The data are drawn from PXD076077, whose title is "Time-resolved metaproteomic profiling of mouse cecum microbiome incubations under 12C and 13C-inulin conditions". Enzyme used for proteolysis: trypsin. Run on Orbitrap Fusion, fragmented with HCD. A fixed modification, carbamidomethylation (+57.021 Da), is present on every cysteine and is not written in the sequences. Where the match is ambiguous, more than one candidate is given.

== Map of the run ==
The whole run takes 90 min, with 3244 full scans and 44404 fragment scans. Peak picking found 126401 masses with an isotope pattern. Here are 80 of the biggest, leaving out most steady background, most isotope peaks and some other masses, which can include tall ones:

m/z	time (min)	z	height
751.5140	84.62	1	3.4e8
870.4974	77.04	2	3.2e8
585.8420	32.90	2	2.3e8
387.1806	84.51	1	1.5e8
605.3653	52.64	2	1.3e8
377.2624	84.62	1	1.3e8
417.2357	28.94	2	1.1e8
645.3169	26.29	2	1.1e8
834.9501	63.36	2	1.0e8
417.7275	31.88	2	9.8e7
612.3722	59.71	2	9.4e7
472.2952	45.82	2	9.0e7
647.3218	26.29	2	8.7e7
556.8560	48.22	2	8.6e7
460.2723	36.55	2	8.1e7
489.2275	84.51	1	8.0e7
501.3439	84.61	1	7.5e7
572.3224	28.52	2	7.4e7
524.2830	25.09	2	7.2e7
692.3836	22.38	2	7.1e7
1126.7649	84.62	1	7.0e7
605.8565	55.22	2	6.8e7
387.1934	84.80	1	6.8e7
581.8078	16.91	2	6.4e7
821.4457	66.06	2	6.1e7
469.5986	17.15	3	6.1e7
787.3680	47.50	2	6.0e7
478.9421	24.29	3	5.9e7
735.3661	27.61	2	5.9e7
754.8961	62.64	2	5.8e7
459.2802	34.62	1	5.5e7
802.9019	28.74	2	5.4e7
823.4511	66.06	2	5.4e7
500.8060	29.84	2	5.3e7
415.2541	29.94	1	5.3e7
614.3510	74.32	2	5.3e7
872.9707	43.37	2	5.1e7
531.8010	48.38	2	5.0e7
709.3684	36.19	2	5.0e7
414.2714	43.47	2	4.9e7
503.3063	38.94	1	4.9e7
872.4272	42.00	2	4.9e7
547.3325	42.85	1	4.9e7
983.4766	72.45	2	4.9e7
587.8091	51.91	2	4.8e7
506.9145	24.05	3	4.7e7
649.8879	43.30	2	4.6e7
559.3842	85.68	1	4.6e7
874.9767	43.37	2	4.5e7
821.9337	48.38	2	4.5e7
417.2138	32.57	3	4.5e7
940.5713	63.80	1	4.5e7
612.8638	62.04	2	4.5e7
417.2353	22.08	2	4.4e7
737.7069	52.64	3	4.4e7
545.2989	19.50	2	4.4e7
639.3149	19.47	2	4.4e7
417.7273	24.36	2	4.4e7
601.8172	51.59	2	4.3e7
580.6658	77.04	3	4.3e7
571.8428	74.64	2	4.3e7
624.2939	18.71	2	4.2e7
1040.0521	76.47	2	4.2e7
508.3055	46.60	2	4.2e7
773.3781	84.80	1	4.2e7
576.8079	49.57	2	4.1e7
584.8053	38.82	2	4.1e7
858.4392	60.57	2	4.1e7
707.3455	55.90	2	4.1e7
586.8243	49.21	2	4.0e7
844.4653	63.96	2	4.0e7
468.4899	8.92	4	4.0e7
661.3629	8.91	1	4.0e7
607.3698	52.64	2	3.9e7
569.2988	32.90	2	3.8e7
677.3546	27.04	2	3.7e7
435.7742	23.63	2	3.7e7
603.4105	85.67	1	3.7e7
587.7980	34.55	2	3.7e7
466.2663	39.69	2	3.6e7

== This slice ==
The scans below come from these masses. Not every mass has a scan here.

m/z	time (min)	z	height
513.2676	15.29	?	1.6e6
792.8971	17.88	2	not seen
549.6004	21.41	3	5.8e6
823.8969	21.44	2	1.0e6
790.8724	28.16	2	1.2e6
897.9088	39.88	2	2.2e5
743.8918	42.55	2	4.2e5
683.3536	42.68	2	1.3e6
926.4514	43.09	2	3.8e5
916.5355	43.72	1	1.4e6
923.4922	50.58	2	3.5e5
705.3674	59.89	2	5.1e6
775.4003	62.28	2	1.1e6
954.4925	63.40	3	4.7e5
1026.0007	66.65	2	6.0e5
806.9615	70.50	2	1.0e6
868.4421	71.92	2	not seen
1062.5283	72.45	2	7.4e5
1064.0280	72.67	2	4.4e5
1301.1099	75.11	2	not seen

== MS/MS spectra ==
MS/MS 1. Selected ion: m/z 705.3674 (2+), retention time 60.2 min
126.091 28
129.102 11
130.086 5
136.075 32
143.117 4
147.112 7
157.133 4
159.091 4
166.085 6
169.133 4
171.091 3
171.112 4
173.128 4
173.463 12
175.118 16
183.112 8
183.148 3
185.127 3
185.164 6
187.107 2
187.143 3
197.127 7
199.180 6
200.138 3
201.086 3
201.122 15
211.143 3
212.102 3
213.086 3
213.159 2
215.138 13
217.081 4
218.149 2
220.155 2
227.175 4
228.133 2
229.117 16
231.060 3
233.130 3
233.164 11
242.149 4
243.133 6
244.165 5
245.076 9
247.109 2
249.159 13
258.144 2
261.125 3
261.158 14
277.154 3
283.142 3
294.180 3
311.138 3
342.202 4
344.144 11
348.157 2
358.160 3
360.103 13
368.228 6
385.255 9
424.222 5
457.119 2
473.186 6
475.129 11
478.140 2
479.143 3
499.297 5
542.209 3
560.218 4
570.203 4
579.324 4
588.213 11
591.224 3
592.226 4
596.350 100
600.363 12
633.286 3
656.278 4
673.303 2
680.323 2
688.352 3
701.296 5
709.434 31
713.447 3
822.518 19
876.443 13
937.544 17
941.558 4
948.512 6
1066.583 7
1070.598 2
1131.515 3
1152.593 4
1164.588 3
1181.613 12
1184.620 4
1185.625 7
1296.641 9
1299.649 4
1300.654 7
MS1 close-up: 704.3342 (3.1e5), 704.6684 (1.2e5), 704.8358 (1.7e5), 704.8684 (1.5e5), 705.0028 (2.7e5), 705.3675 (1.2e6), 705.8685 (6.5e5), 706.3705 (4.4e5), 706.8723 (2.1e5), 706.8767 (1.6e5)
Matched peaks: y(1) +R (175.118), y(3) +PL (385.255), y(4) +N (499.297), y(5) +P (596.350), y(6) +L (709.434), y(7) +L (822.518), y(8) +D (937.544), y(9) +E (1066.583), y(10) +D (1181.613), y(11) +D (1296.641), b(2) +ID (229.117), b(3) +D (344.144), b(4) +E (473.186), b(5) +D (588.213), b(6) +L (701.296), y(3)-NH3 (368.228), y(5)-NH3 (579.324), y(10)-NH3 (1164.588), b(5)-H2O (570.203), a(2) (201.122), a(5) (560.218), a(6) (673.303), internal-LP-CO (183.148), internal-LL-CO (199.180), internal-LP (211.143), internal-PN (212.102), internal-DE-CO (217.081), internal-LL (227.175), internal-DD (231.060), internal-DE (245.076), internal-DLL (342.202), internal-EDL (358.160), internal-DDE (360.103), internal-DDED (475.129)
Matches:
#1 IDDEDLLPNPLR | 99%

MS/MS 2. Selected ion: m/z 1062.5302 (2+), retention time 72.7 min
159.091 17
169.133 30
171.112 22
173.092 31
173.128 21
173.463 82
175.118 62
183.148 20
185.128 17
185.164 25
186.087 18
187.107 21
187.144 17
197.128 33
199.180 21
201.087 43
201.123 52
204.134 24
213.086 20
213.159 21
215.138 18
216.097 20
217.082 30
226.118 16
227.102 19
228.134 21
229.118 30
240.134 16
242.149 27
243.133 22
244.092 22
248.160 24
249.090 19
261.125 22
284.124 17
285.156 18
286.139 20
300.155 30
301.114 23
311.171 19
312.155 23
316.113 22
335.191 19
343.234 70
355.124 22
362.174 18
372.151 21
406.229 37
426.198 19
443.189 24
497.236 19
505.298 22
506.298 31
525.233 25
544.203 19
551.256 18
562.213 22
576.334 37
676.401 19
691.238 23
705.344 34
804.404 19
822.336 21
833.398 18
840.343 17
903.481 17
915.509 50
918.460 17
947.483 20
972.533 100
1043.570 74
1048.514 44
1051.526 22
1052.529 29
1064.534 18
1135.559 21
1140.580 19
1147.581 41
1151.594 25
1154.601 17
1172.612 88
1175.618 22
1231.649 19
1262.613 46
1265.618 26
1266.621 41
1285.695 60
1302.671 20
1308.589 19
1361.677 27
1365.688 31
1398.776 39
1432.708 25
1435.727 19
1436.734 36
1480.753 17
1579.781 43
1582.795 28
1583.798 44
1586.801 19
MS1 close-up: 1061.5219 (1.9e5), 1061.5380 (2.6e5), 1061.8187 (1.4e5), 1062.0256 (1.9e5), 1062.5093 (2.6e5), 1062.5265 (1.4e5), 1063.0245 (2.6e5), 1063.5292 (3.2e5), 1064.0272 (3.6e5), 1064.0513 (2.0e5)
Matched peaks: y(2) +TK (248.160), y(3) +S (335.191), y(4) +A (406.229), y(5) +V (505.298), y(6) +A (576.334), y(9) +PEI (915.509), y(10) +G (972.533), y(11) +A (1043.570), y(12) +E (1172.612), y(13) +L (1285.695), y(14) +L (1398.776), b(2) +EA (201.087), y(12)-H2O (1154.601), b(5)-NH3 (562.213), b(7)-NH3 (822.336), a(2) (173.092), internal-AGP (226.118), internal-AVA (242.149), internal-GPE (284.124), internal-TM[+15.9949]L (362.174), internal-YTM[+15.9949]L (525.233)
Matches:
#1 EANYTM[+15.9949]LLEAGPEIAVASTK | 98%

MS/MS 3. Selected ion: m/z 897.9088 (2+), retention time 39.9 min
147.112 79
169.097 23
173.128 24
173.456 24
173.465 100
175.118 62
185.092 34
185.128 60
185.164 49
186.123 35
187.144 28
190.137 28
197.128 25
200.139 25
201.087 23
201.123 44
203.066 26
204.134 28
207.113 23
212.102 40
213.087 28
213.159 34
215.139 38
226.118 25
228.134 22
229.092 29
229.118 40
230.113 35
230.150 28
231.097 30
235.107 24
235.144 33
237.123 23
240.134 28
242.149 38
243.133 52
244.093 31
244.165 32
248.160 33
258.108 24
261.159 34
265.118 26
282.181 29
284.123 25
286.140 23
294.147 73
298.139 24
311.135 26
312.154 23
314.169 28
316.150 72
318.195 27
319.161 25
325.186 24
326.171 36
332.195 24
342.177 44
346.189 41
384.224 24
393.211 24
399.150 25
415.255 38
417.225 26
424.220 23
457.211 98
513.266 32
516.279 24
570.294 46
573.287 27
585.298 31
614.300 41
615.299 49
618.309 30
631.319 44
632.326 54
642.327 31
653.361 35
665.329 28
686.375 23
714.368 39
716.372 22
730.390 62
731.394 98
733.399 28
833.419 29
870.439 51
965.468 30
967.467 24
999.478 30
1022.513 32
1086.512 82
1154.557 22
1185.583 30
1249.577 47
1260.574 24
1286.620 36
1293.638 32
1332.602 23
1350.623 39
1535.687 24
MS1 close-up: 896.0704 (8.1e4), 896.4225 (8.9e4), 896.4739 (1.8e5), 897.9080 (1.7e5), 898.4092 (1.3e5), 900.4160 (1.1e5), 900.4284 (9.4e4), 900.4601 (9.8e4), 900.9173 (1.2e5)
Matched peaks: y(1) +K (147.112), y(2) +M[+15.9949] (294.147), y(3) +Y (457.211), y(4) +I (570.294), y(8) (870.439), y(9) +E (999.478), y(10) +S (1086.512), y(11) +Y (1249.577), y(12) +T (1350.623), b(2) +SD (203.066), b(3) +L (316.150), y(2)-CH4SO (230.150), y(3)-CH4SO (393.211), y(10)-CH4SO (1022.513), y(11)-CH4SO (1185.583), y(12)-CH4SO (1286.620), y(12)-H2O (1332.602), b(3)-H2O (298.139)
Matches:
#1 SDLETYSEGSGVIYM[+15.9949]K | 99%

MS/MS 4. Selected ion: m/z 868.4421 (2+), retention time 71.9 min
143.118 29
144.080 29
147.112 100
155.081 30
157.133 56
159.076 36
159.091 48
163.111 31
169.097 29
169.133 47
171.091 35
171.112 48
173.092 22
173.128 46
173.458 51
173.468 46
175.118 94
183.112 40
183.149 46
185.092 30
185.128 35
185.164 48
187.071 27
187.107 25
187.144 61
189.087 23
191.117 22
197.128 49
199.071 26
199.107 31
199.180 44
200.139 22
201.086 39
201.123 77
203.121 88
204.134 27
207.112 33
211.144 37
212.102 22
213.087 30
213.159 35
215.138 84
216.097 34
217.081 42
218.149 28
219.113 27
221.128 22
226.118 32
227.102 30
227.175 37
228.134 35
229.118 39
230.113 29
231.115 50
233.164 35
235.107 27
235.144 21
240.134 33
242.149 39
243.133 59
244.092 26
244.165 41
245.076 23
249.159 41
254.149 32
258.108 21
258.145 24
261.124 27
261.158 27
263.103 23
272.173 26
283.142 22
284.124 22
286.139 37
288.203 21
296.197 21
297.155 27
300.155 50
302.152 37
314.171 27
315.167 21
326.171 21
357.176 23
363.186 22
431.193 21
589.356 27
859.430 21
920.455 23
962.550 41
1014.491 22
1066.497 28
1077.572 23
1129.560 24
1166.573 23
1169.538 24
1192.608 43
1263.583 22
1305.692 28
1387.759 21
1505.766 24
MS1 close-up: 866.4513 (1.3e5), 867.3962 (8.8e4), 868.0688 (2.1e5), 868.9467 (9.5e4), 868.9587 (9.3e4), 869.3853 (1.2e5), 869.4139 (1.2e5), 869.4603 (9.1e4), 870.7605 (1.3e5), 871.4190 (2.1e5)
Matched peaks: y(1) +K (147.112), y(3) +TD (363.186), y(5) +LI (589.356), y(8) +PYI (962.550), y(9) +D (1077.572), y(10) +D (1192.608), y(11) +L (1305.692), y(13) +AE (1505.766), b(2) +MV (231.115), b(3) +A (302.152), b(4) +E (431.193), a(2) (203.121), p-H2O^2+ (859.430)
Matches:
#1 MVAELDDPYILITDK | 90%

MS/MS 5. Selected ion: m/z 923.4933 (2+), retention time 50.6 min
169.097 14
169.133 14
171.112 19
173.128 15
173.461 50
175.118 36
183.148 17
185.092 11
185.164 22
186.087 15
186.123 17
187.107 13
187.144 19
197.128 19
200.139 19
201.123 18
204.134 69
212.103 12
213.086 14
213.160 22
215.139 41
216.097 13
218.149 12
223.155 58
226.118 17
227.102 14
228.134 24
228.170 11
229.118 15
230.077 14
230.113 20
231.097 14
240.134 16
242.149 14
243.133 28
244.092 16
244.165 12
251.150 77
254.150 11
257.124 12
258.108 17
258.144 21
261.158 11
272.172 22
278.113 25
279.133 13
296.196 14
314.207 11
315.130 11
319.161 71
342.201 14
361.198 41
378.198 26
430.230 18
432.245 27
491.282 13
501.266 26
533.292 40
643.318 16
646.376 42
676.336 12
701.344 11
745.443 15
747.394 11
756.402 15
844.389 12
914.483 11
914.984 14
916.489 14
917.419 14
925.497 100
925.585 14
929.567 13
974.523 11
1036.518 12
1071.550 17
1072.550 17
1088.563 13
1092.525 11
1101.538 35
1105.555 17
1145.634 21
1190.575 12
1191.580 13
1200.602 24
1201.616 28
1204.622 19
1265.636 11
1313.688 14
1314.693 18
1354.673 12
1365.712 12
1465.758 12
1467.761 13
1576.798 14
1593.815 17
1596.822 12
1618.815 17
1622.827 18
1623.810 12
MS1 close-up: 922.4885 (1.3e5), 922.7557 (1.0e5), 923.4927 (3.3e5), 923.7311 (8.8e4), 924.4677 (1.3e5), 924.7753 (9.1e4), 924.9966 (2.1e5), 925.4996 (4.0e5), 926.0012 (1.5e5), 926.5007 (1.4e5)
Matched peaks: y(2) +GK (204.134), y(3) +D (319.161), y(4) +I (432.245), y(5) +T (533.292), y(6) +L (646.376), y(7) +V (745.443), y(9) +LA (929.567), y(11) +TD (1145.634), y(16) (1618.815), b(2) +KV (228.170), b(5) +GTD (501.266), b(7) +AE (701.344), b(9) +TD (917.419), b(11) +LA (1101.538), b(12) +V (1200.602), b(13) +L (1313.688), y(2)-H2O (186.123), y(2)-NH3 (187.107), p-H2O^2+ (914.483), p-NH3^2+ (914.984), internal-VGT-H2O (240.134), internal-VGT (258.144), internal-VLT-H2O (296.196), internal-VLT (314.207), b(13) iso1 (1314.693)
Matches:
#1 KVGTDAETDLAVLTIDGK | 99%

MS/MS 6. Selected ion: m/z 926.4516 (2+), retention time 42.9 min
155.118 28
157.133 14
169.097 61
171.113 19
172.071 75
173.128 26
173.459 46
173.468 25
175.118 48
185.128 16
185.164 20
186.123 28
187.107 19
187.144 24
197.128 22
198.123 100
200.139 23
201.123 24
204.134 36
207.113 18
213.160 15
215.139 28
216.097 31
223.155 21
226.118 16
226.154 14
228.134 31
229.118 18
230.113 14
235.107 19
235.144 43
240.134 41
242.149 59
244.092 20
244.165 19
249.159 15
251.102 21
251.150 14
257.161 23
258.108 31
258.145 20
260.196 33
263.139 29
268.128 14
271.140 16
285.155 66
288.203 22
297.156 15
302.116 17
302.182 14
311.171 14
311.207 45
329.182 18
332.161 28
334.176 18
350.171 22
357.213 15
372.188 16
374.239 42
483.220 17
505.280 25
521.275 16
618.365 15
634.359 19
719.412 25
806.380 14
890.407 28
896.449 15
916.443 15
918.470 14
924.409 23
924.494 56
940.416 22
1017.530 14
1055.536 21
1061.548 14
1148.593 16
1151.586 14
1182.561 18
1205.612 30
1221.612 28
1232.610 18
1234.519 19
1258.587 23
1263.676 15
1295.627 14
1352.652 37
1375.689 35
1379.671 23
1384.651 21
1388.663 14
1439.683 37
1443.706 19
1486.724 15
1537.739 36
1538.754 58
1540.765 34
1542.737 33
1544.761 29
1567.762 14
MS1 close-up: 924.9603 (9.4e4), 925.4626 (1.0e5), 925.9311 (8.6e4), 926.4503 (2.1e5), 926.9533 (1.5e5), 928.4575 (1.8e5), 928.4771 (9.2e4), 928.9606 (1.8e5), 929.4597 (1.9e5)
Matched peaks: y(2) +IK (260.196), y(3) +N (374.239), y(4) +M (505.280), y(5) +L (618.365), y(6) +T (719.412), y(10) (1148.593), y(11) +G (1205.612), y(12) +M[+15.9949] (1352.652), y(13) +S (1439.683), b(2) +GN (172.071), b(3) +L (285.155), y(3)-NH3 (357.213), y(13)-CH4SO (1375.689), b(3)-NH3 (268.128), b(5)-NH3 (483.220), a(3) (257.161), internal-LQS-H2O (311.171), internal-LQS (329.182)
Matches:
#1 GNLQSM[+15.9949]GSQDVTLMNIK | 99%

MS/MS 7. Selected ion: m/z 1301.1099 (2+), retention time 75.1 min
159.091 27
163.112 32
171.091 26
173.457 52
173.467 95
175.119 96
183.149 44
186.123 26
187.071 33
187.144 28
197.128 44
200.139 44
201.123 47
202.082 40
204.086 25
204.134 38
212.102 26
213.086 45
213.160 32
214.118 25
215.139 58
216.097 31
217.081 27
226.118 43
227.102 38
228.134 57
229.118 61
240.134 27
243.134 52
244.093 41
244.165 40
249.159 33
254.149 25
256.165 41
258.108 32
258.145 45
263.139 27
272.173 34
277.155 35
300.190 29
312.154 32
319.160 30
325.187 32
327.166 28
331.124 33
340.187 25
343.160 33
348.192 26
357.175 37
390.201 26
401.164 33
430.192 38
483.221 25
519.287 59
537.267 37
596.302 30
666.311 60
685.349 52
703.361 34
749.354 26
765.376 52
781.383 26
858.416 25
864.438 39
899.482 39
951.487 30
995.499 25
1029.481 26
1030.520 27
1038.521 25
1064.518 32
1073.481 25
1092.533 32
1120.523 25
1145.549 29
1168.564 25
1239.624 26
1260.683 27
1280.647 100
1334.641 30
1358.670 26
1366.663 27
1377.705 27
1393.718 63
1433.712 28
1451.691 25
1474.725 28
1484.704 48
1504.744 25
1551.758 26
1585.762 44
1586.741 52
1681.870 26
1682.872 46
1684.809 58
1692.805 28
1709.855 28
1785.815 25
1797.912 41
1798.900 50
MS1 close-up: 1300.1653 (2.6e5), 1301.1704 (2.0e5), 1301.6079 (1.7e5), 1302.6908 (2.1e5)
Matched peaks: y(1) +R (175.119), y(5) (519.287), y(7) +FD (781.383), y(9) +AV (951.487), y(10) +S (1038.521), y(12) +LE (1280.647), y(13) +I (1393.718), b(2) +NS (202.082), b(3) +E (331.124), b(4) +V (430.192)
Matches:
#1 NSEVEDDTTDVILESAVFDGTSVR selected as M+3 | 90%

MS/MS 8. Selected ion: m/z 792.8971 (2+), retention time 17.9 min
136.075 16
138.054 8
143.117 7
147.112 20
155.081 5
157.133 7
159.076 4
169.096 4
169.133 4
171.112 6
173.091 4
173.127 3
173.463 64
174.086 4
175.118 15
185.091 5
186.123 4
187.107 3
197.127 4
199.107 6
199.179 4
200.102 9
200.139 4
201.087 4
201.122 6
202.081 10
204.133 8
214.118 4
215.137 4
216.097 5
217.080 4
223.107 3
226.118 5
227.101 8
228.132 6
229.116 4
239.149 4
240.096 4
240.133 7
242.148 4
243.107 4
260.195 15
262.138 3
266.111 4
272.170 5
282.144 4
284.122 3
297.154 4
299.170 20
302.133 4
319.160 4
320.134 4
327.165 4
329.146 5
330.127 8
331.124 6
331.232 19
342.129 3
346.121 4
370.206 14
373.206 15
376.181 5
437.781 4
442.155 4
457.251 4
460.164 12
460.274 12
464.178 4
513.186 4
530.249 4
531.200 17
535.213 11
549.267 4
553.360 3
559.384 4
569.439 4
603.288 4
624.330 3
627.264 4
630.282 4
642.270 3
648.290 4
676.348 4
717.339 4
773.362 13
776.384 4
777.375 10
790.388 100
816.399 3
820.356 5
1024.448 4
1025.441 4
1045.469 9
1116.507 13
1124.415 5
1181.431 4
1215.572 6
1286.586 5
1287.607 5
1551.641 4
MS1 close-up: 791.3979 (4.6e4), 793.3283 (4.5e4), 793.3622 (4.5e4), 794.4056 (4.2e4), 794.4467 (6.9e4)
Matched peaks: y(1) +K (147.112), y(3) +PE (373.206), y(5) +TE (603.288), y(6) +N (717.339), y(7) +V (816.399), y(9) +ND (1045.469), y(10) +A (1116.507), y(11) +V (1215.572), b(2) +AV (171.112), b(3) +Q (299.170), b(4) +A (370.206), b(3)-NH3 (282.144), a(2) (143.117)
Matches:
#1 AVQAVANDVNTEPEK | 99%

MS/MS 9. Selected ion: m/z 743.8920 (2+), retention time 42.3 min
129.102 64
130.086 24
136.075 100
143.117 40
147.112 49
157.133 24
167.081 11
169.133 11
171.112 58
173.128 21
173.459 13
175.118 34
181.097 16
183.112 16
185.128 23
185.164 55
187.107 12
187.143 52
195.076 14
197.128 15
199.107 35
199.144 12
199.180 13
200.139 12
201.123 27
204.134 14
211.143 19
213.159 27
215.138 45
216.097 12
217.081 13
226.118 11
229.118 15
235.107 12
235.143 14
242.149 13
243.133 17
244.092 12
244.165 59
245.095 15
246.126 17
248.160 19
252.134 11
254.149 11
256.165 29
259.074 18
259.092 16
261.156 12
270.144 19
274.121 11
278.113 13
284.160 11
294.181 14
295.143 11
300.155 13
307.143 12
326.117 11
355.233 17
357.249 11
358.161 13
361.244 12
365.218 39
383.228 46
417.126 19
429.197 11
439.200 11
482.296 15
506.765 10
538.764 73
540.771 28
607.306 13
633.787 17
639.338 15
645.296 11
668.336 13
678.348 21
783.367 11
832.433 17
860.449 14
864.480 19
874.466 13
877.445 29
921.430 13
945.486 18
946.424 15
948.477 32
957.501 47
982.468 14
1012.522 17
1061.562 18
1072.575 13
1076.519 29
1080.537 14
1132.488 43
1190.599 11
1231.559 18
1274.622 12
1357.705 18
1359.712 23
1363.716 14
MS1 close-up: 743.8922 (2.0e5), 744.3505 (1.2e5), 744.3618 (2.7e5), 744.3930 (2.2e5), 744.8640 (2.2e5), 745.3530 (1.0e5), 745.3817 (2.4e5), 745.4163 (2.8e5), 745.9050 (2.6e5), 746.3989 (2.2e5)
Matched peaks: y(1) +K (147.112), y(2) +G (204.134), y(3) +G (261.156), y(8) (832.433), y(10) +PM[+15.9949] (1076.519), y(10)^2+ (538.764), y(12) +PT (1274.622), b(2) +VL (213.159), y(1)-H2O (129.102), y(1)-NH3 (130.086), y(2)-NH3 (187.107), y(10)-CH4SO (1012.522), y(10)-CH4SO^2+ (506.765), b(9)-NH3 (982.468), a(2) (185.164)
Matches:
#1 VLPTPM[+15.9949]MNVINGGK | 75%

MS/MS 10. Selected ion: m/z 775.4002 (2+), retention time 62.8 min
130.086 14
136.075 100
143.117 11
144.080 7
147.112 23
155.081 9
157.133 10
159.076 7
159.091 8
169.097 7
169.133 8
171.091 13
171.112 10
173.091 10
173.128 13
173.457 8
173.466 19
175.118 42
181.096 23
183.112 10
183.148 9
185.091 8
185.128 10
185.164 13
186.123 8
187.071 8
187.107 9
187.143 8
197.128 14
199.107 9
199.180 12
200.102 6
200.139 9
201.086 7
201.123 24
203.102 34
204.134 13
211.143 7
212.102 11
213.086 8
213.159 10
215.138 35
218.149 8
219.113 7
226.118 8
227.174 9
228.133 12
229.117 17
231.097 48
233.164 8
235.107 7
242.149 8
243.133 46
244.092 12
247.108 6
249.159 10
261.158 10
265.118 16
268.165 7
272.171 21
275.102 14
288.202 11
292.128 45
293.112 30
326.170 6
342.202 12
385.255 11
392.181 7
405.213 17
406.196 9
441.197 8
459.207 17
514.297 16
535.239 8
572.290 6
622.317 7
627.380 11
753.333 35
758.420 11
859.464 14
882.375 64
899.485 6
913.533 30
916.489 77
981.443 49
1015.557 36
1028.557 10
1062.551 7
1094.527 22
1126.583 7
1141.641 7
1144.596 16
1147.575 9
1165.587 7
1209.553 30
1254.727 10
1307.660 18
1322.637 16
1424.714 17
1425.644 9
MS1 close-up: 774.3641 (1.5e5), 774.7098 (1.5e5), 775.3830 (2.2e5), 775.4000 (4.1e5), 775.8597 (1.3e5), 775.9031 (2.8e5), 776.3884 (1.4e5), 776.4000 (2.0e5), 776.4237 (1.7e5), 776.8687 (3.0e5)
Matched peaks: y(1) +R (175.118), y(2) +P (272.171), y(3) +I (385.255), y(4) +E (514.297), y(5) +I (627.380), y(6) +M (758.420), y(7) +T (859.464), y(8) +G (916.489), y(9) +V (1015.557), y(10) +E (1144.596), y(11) +Y (1307.660), b(2) +LE (243.133), b(3) +Y (406.196), b(4) +E (535.239), y(10)-H2O (1126.583), a(2) (215.138), internal-YEV (392.181), immonium Y (136.075)
Matches:
#1 LEYEVGTMIEIPR | 99%

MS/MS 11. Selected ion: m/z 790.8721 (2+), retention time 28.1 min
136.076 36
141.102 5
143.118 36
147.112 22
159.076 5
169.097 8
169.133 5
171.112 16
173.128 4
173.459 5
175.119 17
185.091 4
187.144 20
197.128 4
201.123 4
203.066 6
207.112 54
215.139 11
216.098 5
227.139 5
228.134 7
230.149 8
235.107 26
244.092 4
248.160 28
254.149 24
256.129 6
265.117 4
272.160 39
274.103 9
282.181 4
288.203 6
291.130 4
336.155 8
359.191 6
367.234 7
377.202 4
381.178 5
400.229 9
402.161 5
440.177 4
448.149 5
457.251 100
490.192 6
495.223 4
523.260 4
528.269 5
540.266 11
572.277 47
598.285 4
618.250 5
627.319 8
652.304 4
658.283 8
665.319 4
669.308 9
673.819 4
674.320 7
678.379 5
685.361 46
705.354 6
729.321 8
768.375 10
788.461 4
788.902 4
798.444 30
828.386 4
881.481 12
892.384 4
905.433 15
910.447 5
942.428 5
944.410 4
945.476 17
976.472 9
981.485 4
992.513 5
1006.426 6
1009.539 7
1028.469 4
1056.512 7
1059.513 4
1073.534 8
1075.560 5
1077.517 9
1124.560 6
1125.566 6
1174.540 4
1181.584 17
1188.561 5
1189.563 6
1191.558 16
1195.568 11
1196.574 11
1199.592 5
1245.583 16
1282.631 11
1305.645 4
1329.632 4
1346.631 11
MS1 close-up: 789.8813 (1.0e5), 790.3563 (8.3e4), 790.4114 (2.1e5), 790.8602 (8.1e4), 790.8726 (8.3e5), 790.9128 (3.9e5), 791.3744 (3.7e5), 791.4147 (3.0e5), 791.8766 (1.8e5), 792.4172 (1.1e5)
Matched peaks: y(1) +R (175.119), y(3) +PQ (400.229), y(4) +G (457.251), y(5) +D (572.277), y(6) +L (685.361), y(7) +I (798.444), y(8) +M[+15.9949] (945.476), y(9) +Q (1073.534), y(10) +D (1188.561), y(11) +G (1245.583), y(12) +T (1346.631), y(12)^2+ (673.819), b(2) +AY (235.107), b(3) +T (336.155), y(8)-CH4SO (881.481), y(9)-CH4SO (1009.539), y(9)-NH3 (1056.512), y(9)-H2O^2+ (528.269), y(10)-CH4SO (1124.560), y(11)-CH4SO (1181.584), y(12)-CH4SO (1282.631), b(5)-H2O (490.192), b(6)-H2O (618.250), a(2) (207.112), internal-TG (159.076), internal-DQ-CO (216.098), internal-DQ (244.092), internal-YT (265.117), internal-TGD (274.103), internal-TGDQ (402.161), internal-GDQM[+15.9949] (448.149), immonium Y (136.076), y(12)^2+ iso1 (674.320), y(10)-CH4SO iso1 (1125.566), y(10) iso1 (1189.563)
Matches:
#1 AYTGDQM[+15.9949]ILDGPQR | 99%

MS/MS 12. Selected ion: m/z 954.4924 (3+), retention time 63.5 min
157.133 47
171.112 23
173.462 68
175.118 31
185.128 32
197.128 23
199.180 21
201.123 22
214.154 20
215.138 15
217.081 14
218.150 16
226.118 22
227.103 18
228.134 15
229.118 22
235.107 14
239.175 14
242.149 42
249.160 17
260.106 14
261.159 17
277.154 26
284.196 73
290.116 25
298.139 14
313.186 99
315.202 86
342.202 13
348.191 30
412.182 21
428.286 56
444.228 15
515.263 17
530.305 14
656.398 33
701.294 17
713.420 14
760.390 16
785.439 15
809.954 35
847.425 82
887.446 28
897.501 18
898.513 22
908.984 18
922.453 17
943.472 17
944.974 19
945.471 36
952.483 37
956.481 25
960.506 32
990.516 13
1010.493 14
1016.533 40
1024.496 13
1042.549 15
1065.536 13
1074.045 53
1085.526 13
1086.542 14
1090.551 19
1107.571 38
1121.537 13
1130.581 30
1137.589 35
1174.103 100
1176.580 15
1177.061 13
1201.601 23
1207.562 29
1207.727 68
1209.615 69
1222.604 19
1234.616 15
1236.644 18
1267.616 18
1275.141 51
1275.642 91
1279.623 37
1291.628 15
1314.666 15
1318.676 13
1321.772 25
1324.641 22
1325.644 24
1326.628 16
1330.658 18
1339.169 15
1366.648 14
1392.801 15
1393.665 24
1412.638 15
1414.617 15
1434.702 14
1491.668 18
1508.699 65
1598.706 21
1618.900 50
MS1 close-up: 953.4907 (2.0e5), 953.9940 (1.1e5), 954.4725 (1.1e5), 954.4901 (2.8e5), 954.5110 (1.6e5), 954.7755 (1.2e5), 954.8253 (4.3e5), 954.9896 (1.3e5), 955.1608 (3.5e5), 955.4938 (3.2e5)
Matched peaks: y(2) +AK (218.150), y(3) +P (315.202), y(4) +L (428.286), y(6) +ID (656.398), y(7) +G (713.420), y(9) +NY (990.516), y(10) +F (1137.589), y(16)^2+ (908.984), y(18)^2+ +SQ (1016.533), y(19)^2+ +D (1074.045), y(20)^2+ +I (1130.581), y(21)^2+ +S (1174.103), y(22)^2+ +A (1209.615), y(23)^2+ +M (1275.141), y(24)^2+ +Q (1339.169), b(2) +AL (185.128), b(3) +Q (313.186), b(4) +M (444.228), b(5) +A (515.263), b(11) (1201.601), y(2)-NH3 (201.123), y(19)-NH3^2+ (1065.536), y(24)-NH3^2+ (1330.658), a(2) (157.133), internal-MAS (290.116), internal-IDL (342.202), y(23)^2+ iso1 (1275.642)
Matches:
#1 ALQMASIDSQRPQQAVFNYGIDLPAK | 99%

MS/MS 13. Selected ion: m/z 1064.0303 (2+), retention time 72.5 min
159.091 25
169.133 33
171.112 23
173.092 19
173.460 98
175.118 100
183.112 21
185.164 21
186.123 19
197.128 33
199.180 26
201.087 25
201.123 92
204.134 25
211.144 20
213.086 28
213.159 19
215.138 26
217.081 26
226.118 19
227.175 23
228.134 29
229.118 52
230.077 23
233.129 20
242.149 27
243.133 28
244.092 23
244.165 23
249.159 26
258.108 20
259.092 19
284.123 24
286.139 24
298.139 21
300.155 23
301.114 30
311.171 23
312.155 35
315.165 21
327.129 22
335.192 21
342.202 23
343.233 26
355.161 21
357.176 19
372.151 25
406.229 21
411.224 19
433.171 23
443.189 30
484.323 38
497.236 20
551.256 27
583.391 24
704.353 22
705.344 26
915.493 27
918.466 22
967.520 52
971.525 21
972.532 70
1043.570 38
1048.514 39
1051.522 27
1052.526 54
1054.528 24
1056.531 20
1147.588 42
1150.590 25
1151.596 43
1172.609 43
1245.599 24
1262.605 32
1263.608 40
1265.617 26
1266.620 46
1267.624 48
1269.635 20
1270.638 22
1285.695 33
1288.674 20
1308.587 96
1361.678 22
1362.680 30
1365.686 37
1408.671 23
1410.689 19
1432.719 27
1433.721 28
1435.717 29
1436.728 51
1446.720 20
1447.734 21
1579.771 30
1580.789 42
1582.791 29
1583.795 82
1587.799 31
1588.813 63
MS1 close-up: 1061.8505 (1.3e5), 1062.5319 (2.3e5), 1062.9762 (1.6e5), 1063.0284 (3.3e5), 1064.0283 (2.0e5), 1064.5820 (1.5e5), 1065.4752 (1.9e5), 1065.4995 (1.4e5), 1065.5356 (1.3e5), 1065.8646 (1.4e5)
Matched peaks: y(3) +STK (335.192), y(4) +A (406.229), y(10) (972.532), y(11) +A (1043.570), y(12) +E (1172.609), y(13) +L (1285.695), b(2) +EA (201.087), a(2) (173.092)
Matches:
#1 EAN[+0.9840]YTM[+15.9949]LLEAGPEIAVASTK selected as M+2 | 40%
#2 EANYTM[+15.9949]LLEAGPEIAVASTK selected as M+3 | 20%
The extra dalton could be deamidation or an isotope peak.

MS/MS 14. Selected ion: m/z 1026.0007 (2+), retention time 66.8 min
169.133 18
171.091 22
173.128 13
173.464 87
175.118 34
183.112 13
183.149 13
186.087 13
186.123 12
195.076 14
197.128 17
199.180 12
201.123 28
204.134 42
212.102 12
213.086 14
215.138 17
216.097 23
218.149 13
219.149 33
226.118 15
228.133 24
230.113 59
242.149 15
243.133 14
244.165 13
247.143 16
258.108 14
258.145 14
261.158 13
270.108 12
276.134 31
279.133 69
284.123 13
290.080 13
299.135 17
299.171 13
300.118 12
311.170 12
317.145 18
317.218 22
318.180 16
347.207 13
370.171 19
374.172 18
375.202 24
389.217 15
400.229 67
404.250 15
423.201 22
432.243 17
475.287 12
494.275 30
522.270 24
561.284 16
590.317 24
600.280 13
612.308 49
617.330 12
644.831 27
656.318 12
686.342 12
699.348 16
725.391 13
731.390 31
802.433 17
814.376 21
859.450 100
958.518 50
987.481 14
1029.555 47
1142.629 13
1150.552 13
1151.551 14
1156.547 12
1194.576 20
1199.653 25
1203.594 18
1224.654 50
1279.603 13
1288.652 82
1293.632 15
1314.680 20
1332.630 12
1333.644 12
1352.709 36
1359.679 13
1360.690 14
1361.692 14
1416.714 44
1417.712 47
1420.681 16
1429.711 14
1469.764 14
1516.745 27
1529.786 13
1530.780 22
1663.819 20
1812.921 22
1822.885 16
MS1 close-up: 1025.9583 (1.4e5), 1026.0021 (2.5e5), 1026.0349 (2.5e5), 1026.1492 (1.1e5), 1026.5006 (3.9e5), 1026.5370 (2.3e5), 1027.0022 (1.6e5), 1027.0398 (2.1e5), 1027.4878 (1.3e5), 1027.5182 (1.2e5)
Matched peaks: y(2) +GK (204.134), y(3) +L (317.218), y(4) +D (432.243), y(5) +E (561.284), y(7) +GL (731.390), y(8) +A (802.433), y(9) +G (859.450), y(10) +V (958.518), y(11) +A (1029.555), y(12) +L (1142.629), y(13) +G (1199.653), y(14) +D (1314.680), y(16) +SE (1530.780), b(2) +SQ (216.097), b(4) +SA (374.172), y(2)-H2O (186.123), internal-GAG (186.087), internal-AVG (228.133), internal-GLA (242.149), internal-AVGA (299.171)
Matches:
#1 SQSAFSEDGLAVGAGLEDLGK | 99%

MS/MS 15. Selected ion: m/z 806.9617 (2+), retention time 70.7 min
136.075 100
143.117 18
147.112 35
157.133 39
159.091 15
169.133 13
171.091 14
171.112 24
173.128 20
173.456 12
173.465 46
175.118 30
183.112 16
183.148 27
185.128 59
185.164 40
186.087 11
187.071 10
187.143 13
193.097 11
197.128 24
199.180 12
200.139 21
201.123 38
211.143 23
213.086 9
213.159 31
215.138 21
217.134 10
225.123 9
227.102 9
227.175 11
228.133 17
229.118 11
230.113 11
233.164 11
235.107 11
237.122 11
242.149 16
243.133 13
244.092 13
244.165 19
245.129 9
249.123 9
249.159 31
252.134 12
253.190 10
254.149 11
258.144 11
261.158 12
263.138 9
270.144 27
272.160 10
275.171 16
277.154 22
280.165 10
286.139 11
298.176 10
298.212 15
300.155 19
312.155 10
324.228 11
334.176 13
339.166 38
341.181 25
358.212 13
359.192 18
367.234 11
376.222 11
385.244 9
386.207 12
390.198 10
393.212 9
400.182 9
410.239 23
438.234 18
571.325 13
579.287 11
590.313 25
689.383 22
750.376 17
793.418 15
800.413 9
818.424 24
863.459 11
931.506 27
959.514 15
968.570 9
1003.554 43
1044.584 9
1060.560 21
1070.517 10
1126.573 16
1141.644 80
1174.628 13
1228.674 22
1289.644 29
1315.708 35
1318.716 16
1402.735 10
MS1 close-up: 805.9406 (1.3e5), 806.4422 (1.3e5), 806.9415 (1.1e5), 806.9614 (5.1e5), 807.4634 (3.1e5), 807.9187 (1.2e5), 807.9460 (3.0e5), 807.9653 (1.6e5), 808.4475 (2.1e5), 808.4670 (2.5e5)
Matched peaks: y(1) +K (147.112), y(3) +GA (275.171), y(4) +D (390.198), y(6) +SI (590.313), y(7) +V (689.383), y(8) +E (818.424), y(9) +L (931.506), y(10) +L (1044.584), y(11) +P (1141.644), y(11)^2+ (571.325), y(12) +S (1228.674), y(13) +S (1315.708), b(2) +LA (185.128), b(3) +I (298.212), b(4) +S (385.244), y(2)-H2O (200.139), y(2)-NH3 (201.123), y(3)-NH3 (258.144), y(8)-H2O (800.413), b(4)-H2O (367.234), a(2) (157.133), internal-DGA (244.092), internal-AIS-H2O (254.149), internal-AIS (272.160), internal-SPL-H2O (280.165), internal-IDG (286.139), internal-SPL (298.176), internal-PLL (324.228), internal-AISS (359.192)
Matches:
#1 LAISSPLLEVSIDGAK | 99%

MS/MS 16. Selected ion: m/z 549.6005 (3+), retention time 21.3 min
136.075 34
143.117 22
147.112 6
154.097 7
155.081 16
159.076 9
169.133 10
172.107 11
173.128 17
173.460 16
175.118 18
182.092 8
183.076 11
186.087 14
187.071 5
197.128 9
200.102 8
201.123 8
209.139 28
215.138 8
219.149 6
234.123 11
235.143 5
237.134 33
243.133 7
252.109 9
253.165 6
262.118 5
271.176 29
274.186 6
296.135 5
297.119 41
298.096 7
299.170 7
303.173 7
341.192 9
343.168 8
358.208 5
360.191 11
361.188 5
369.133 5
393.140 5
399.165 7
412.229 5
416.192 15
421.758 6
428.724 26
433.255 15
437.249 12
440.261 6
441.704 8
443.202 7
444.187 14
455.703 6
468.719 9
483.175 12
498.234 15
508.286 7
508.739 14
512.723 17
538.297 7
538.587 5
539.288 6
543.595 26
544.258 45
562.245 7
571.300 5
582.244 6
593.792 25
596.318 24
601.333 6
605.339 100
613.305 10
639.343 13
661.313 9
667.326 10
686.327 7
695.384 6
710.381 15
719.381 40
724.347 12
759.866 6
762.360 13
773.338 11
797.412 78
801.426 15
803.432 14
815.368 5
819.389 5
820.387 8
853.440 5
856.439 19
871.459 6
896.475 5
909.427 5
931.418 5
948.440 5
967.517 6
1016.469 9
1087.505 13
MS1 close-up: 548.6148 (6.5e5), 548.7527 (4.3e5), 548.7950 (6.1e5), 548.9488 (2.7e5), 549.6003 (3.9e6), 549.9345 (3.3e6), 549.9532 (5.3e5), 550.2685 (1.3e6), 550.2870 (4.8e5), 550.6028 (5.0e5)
Matched peaks: y(1) +R (175.118), y(2) +V (274.186), y(3) +Y (437.249), y(4) +A (508.286), y(5) +P (605.339), y(5)^2+ (303.173), y(6) +N (719.381), y(6)^2+ (360.191), y(7) +H (856.439), y(7)^2+ (428.724), y(8) +C (1016.469), y(8)^2+ (508.739), y(9) +A (1087.505), y(9)^2+ (544.258), y(10)^2+ +V (593.792), y(11)^2+ +F (667.326), y(12)^2+ +N (724.347), y(13)^2+ +A (759.866), b(2) +QA (200.102), b(2)-H2O (182.092), b(2)-NH3 (183.076), b(3)-H2O (296.135), b(3)-NH3 (297.119), b(4)-H2O (443.202), b(4)-NH3 (444.187), b(6)-H2O (613.305), b(7)-H2O (773.338), b(8)-H2O^2+ (455.703), b(9)-H2O^2+ (512.723), a(2) (172.107), p-H2O^3+ (543.595), internal-NF-CO (234.123), internal-HN (252.109), internal-NF (262.118), internal-CH (298.096), internal-NFV (361.188), internal-ACH (369.133), internal-ACHN (483.175), immonium Y (136.075)
Matches:
#1 QANFVACHNPAYVR | 99%
Apparently also in the isolation window: GAGISATYTVR/2 at m/z 548.29, with b(3) (186.087), b(4) (299.170), y(4) (538.297), y(5) (639.343), y(6) (710.381), y(7) (797.412), y(9) (967.517)

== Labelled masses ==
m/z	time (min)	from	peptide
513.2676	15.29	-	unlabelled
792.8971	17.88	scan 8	AVQAVANDVNTEPEK
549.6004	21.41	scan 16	QANFVACHNPAYVR
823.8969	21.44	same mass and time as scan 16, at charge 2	QANFVACHNPAYVR
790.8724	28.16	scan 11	AYTGDQM[+15.9949]ILDGPQR
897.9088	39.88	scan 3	SDLETYSEGSGVIYM[+15.9949]K
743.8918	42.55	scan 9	VLPTPM[+15.9949]MNVINGGK (uncertain)
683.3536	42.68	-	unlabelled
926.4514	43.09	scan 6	GNLQSM[+15.9949]GSQDVTLMNIK
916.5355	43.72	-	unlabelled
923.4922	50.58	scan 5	KVGTDAETDLAVLTIDGK
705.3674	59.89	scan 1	IDDEDLLPNPLR
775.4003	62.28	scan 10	LEYEVGTMIEIPR
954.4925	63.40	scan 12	ALQMASIDSQRPQQAVFNYGIDLPAK
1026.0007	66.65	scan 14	SQSAFSEDGLAVGAGLEDLGK
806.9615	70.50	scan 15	LAISSPLLEVSIDGAK
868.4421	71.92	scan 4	MVAELDDPYILITDK
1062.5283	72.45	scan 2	EANYTM[+15.9949]LLEAGPEIAVASTK
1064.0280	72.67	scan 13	EAN[+0.9840]YTM[+15.9949]LLEAGPEIAVASTK selected as M+2 (only a guess)
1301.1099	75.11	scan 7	NSEVEDDTTDVILESAVFDGTSVR selected as M+3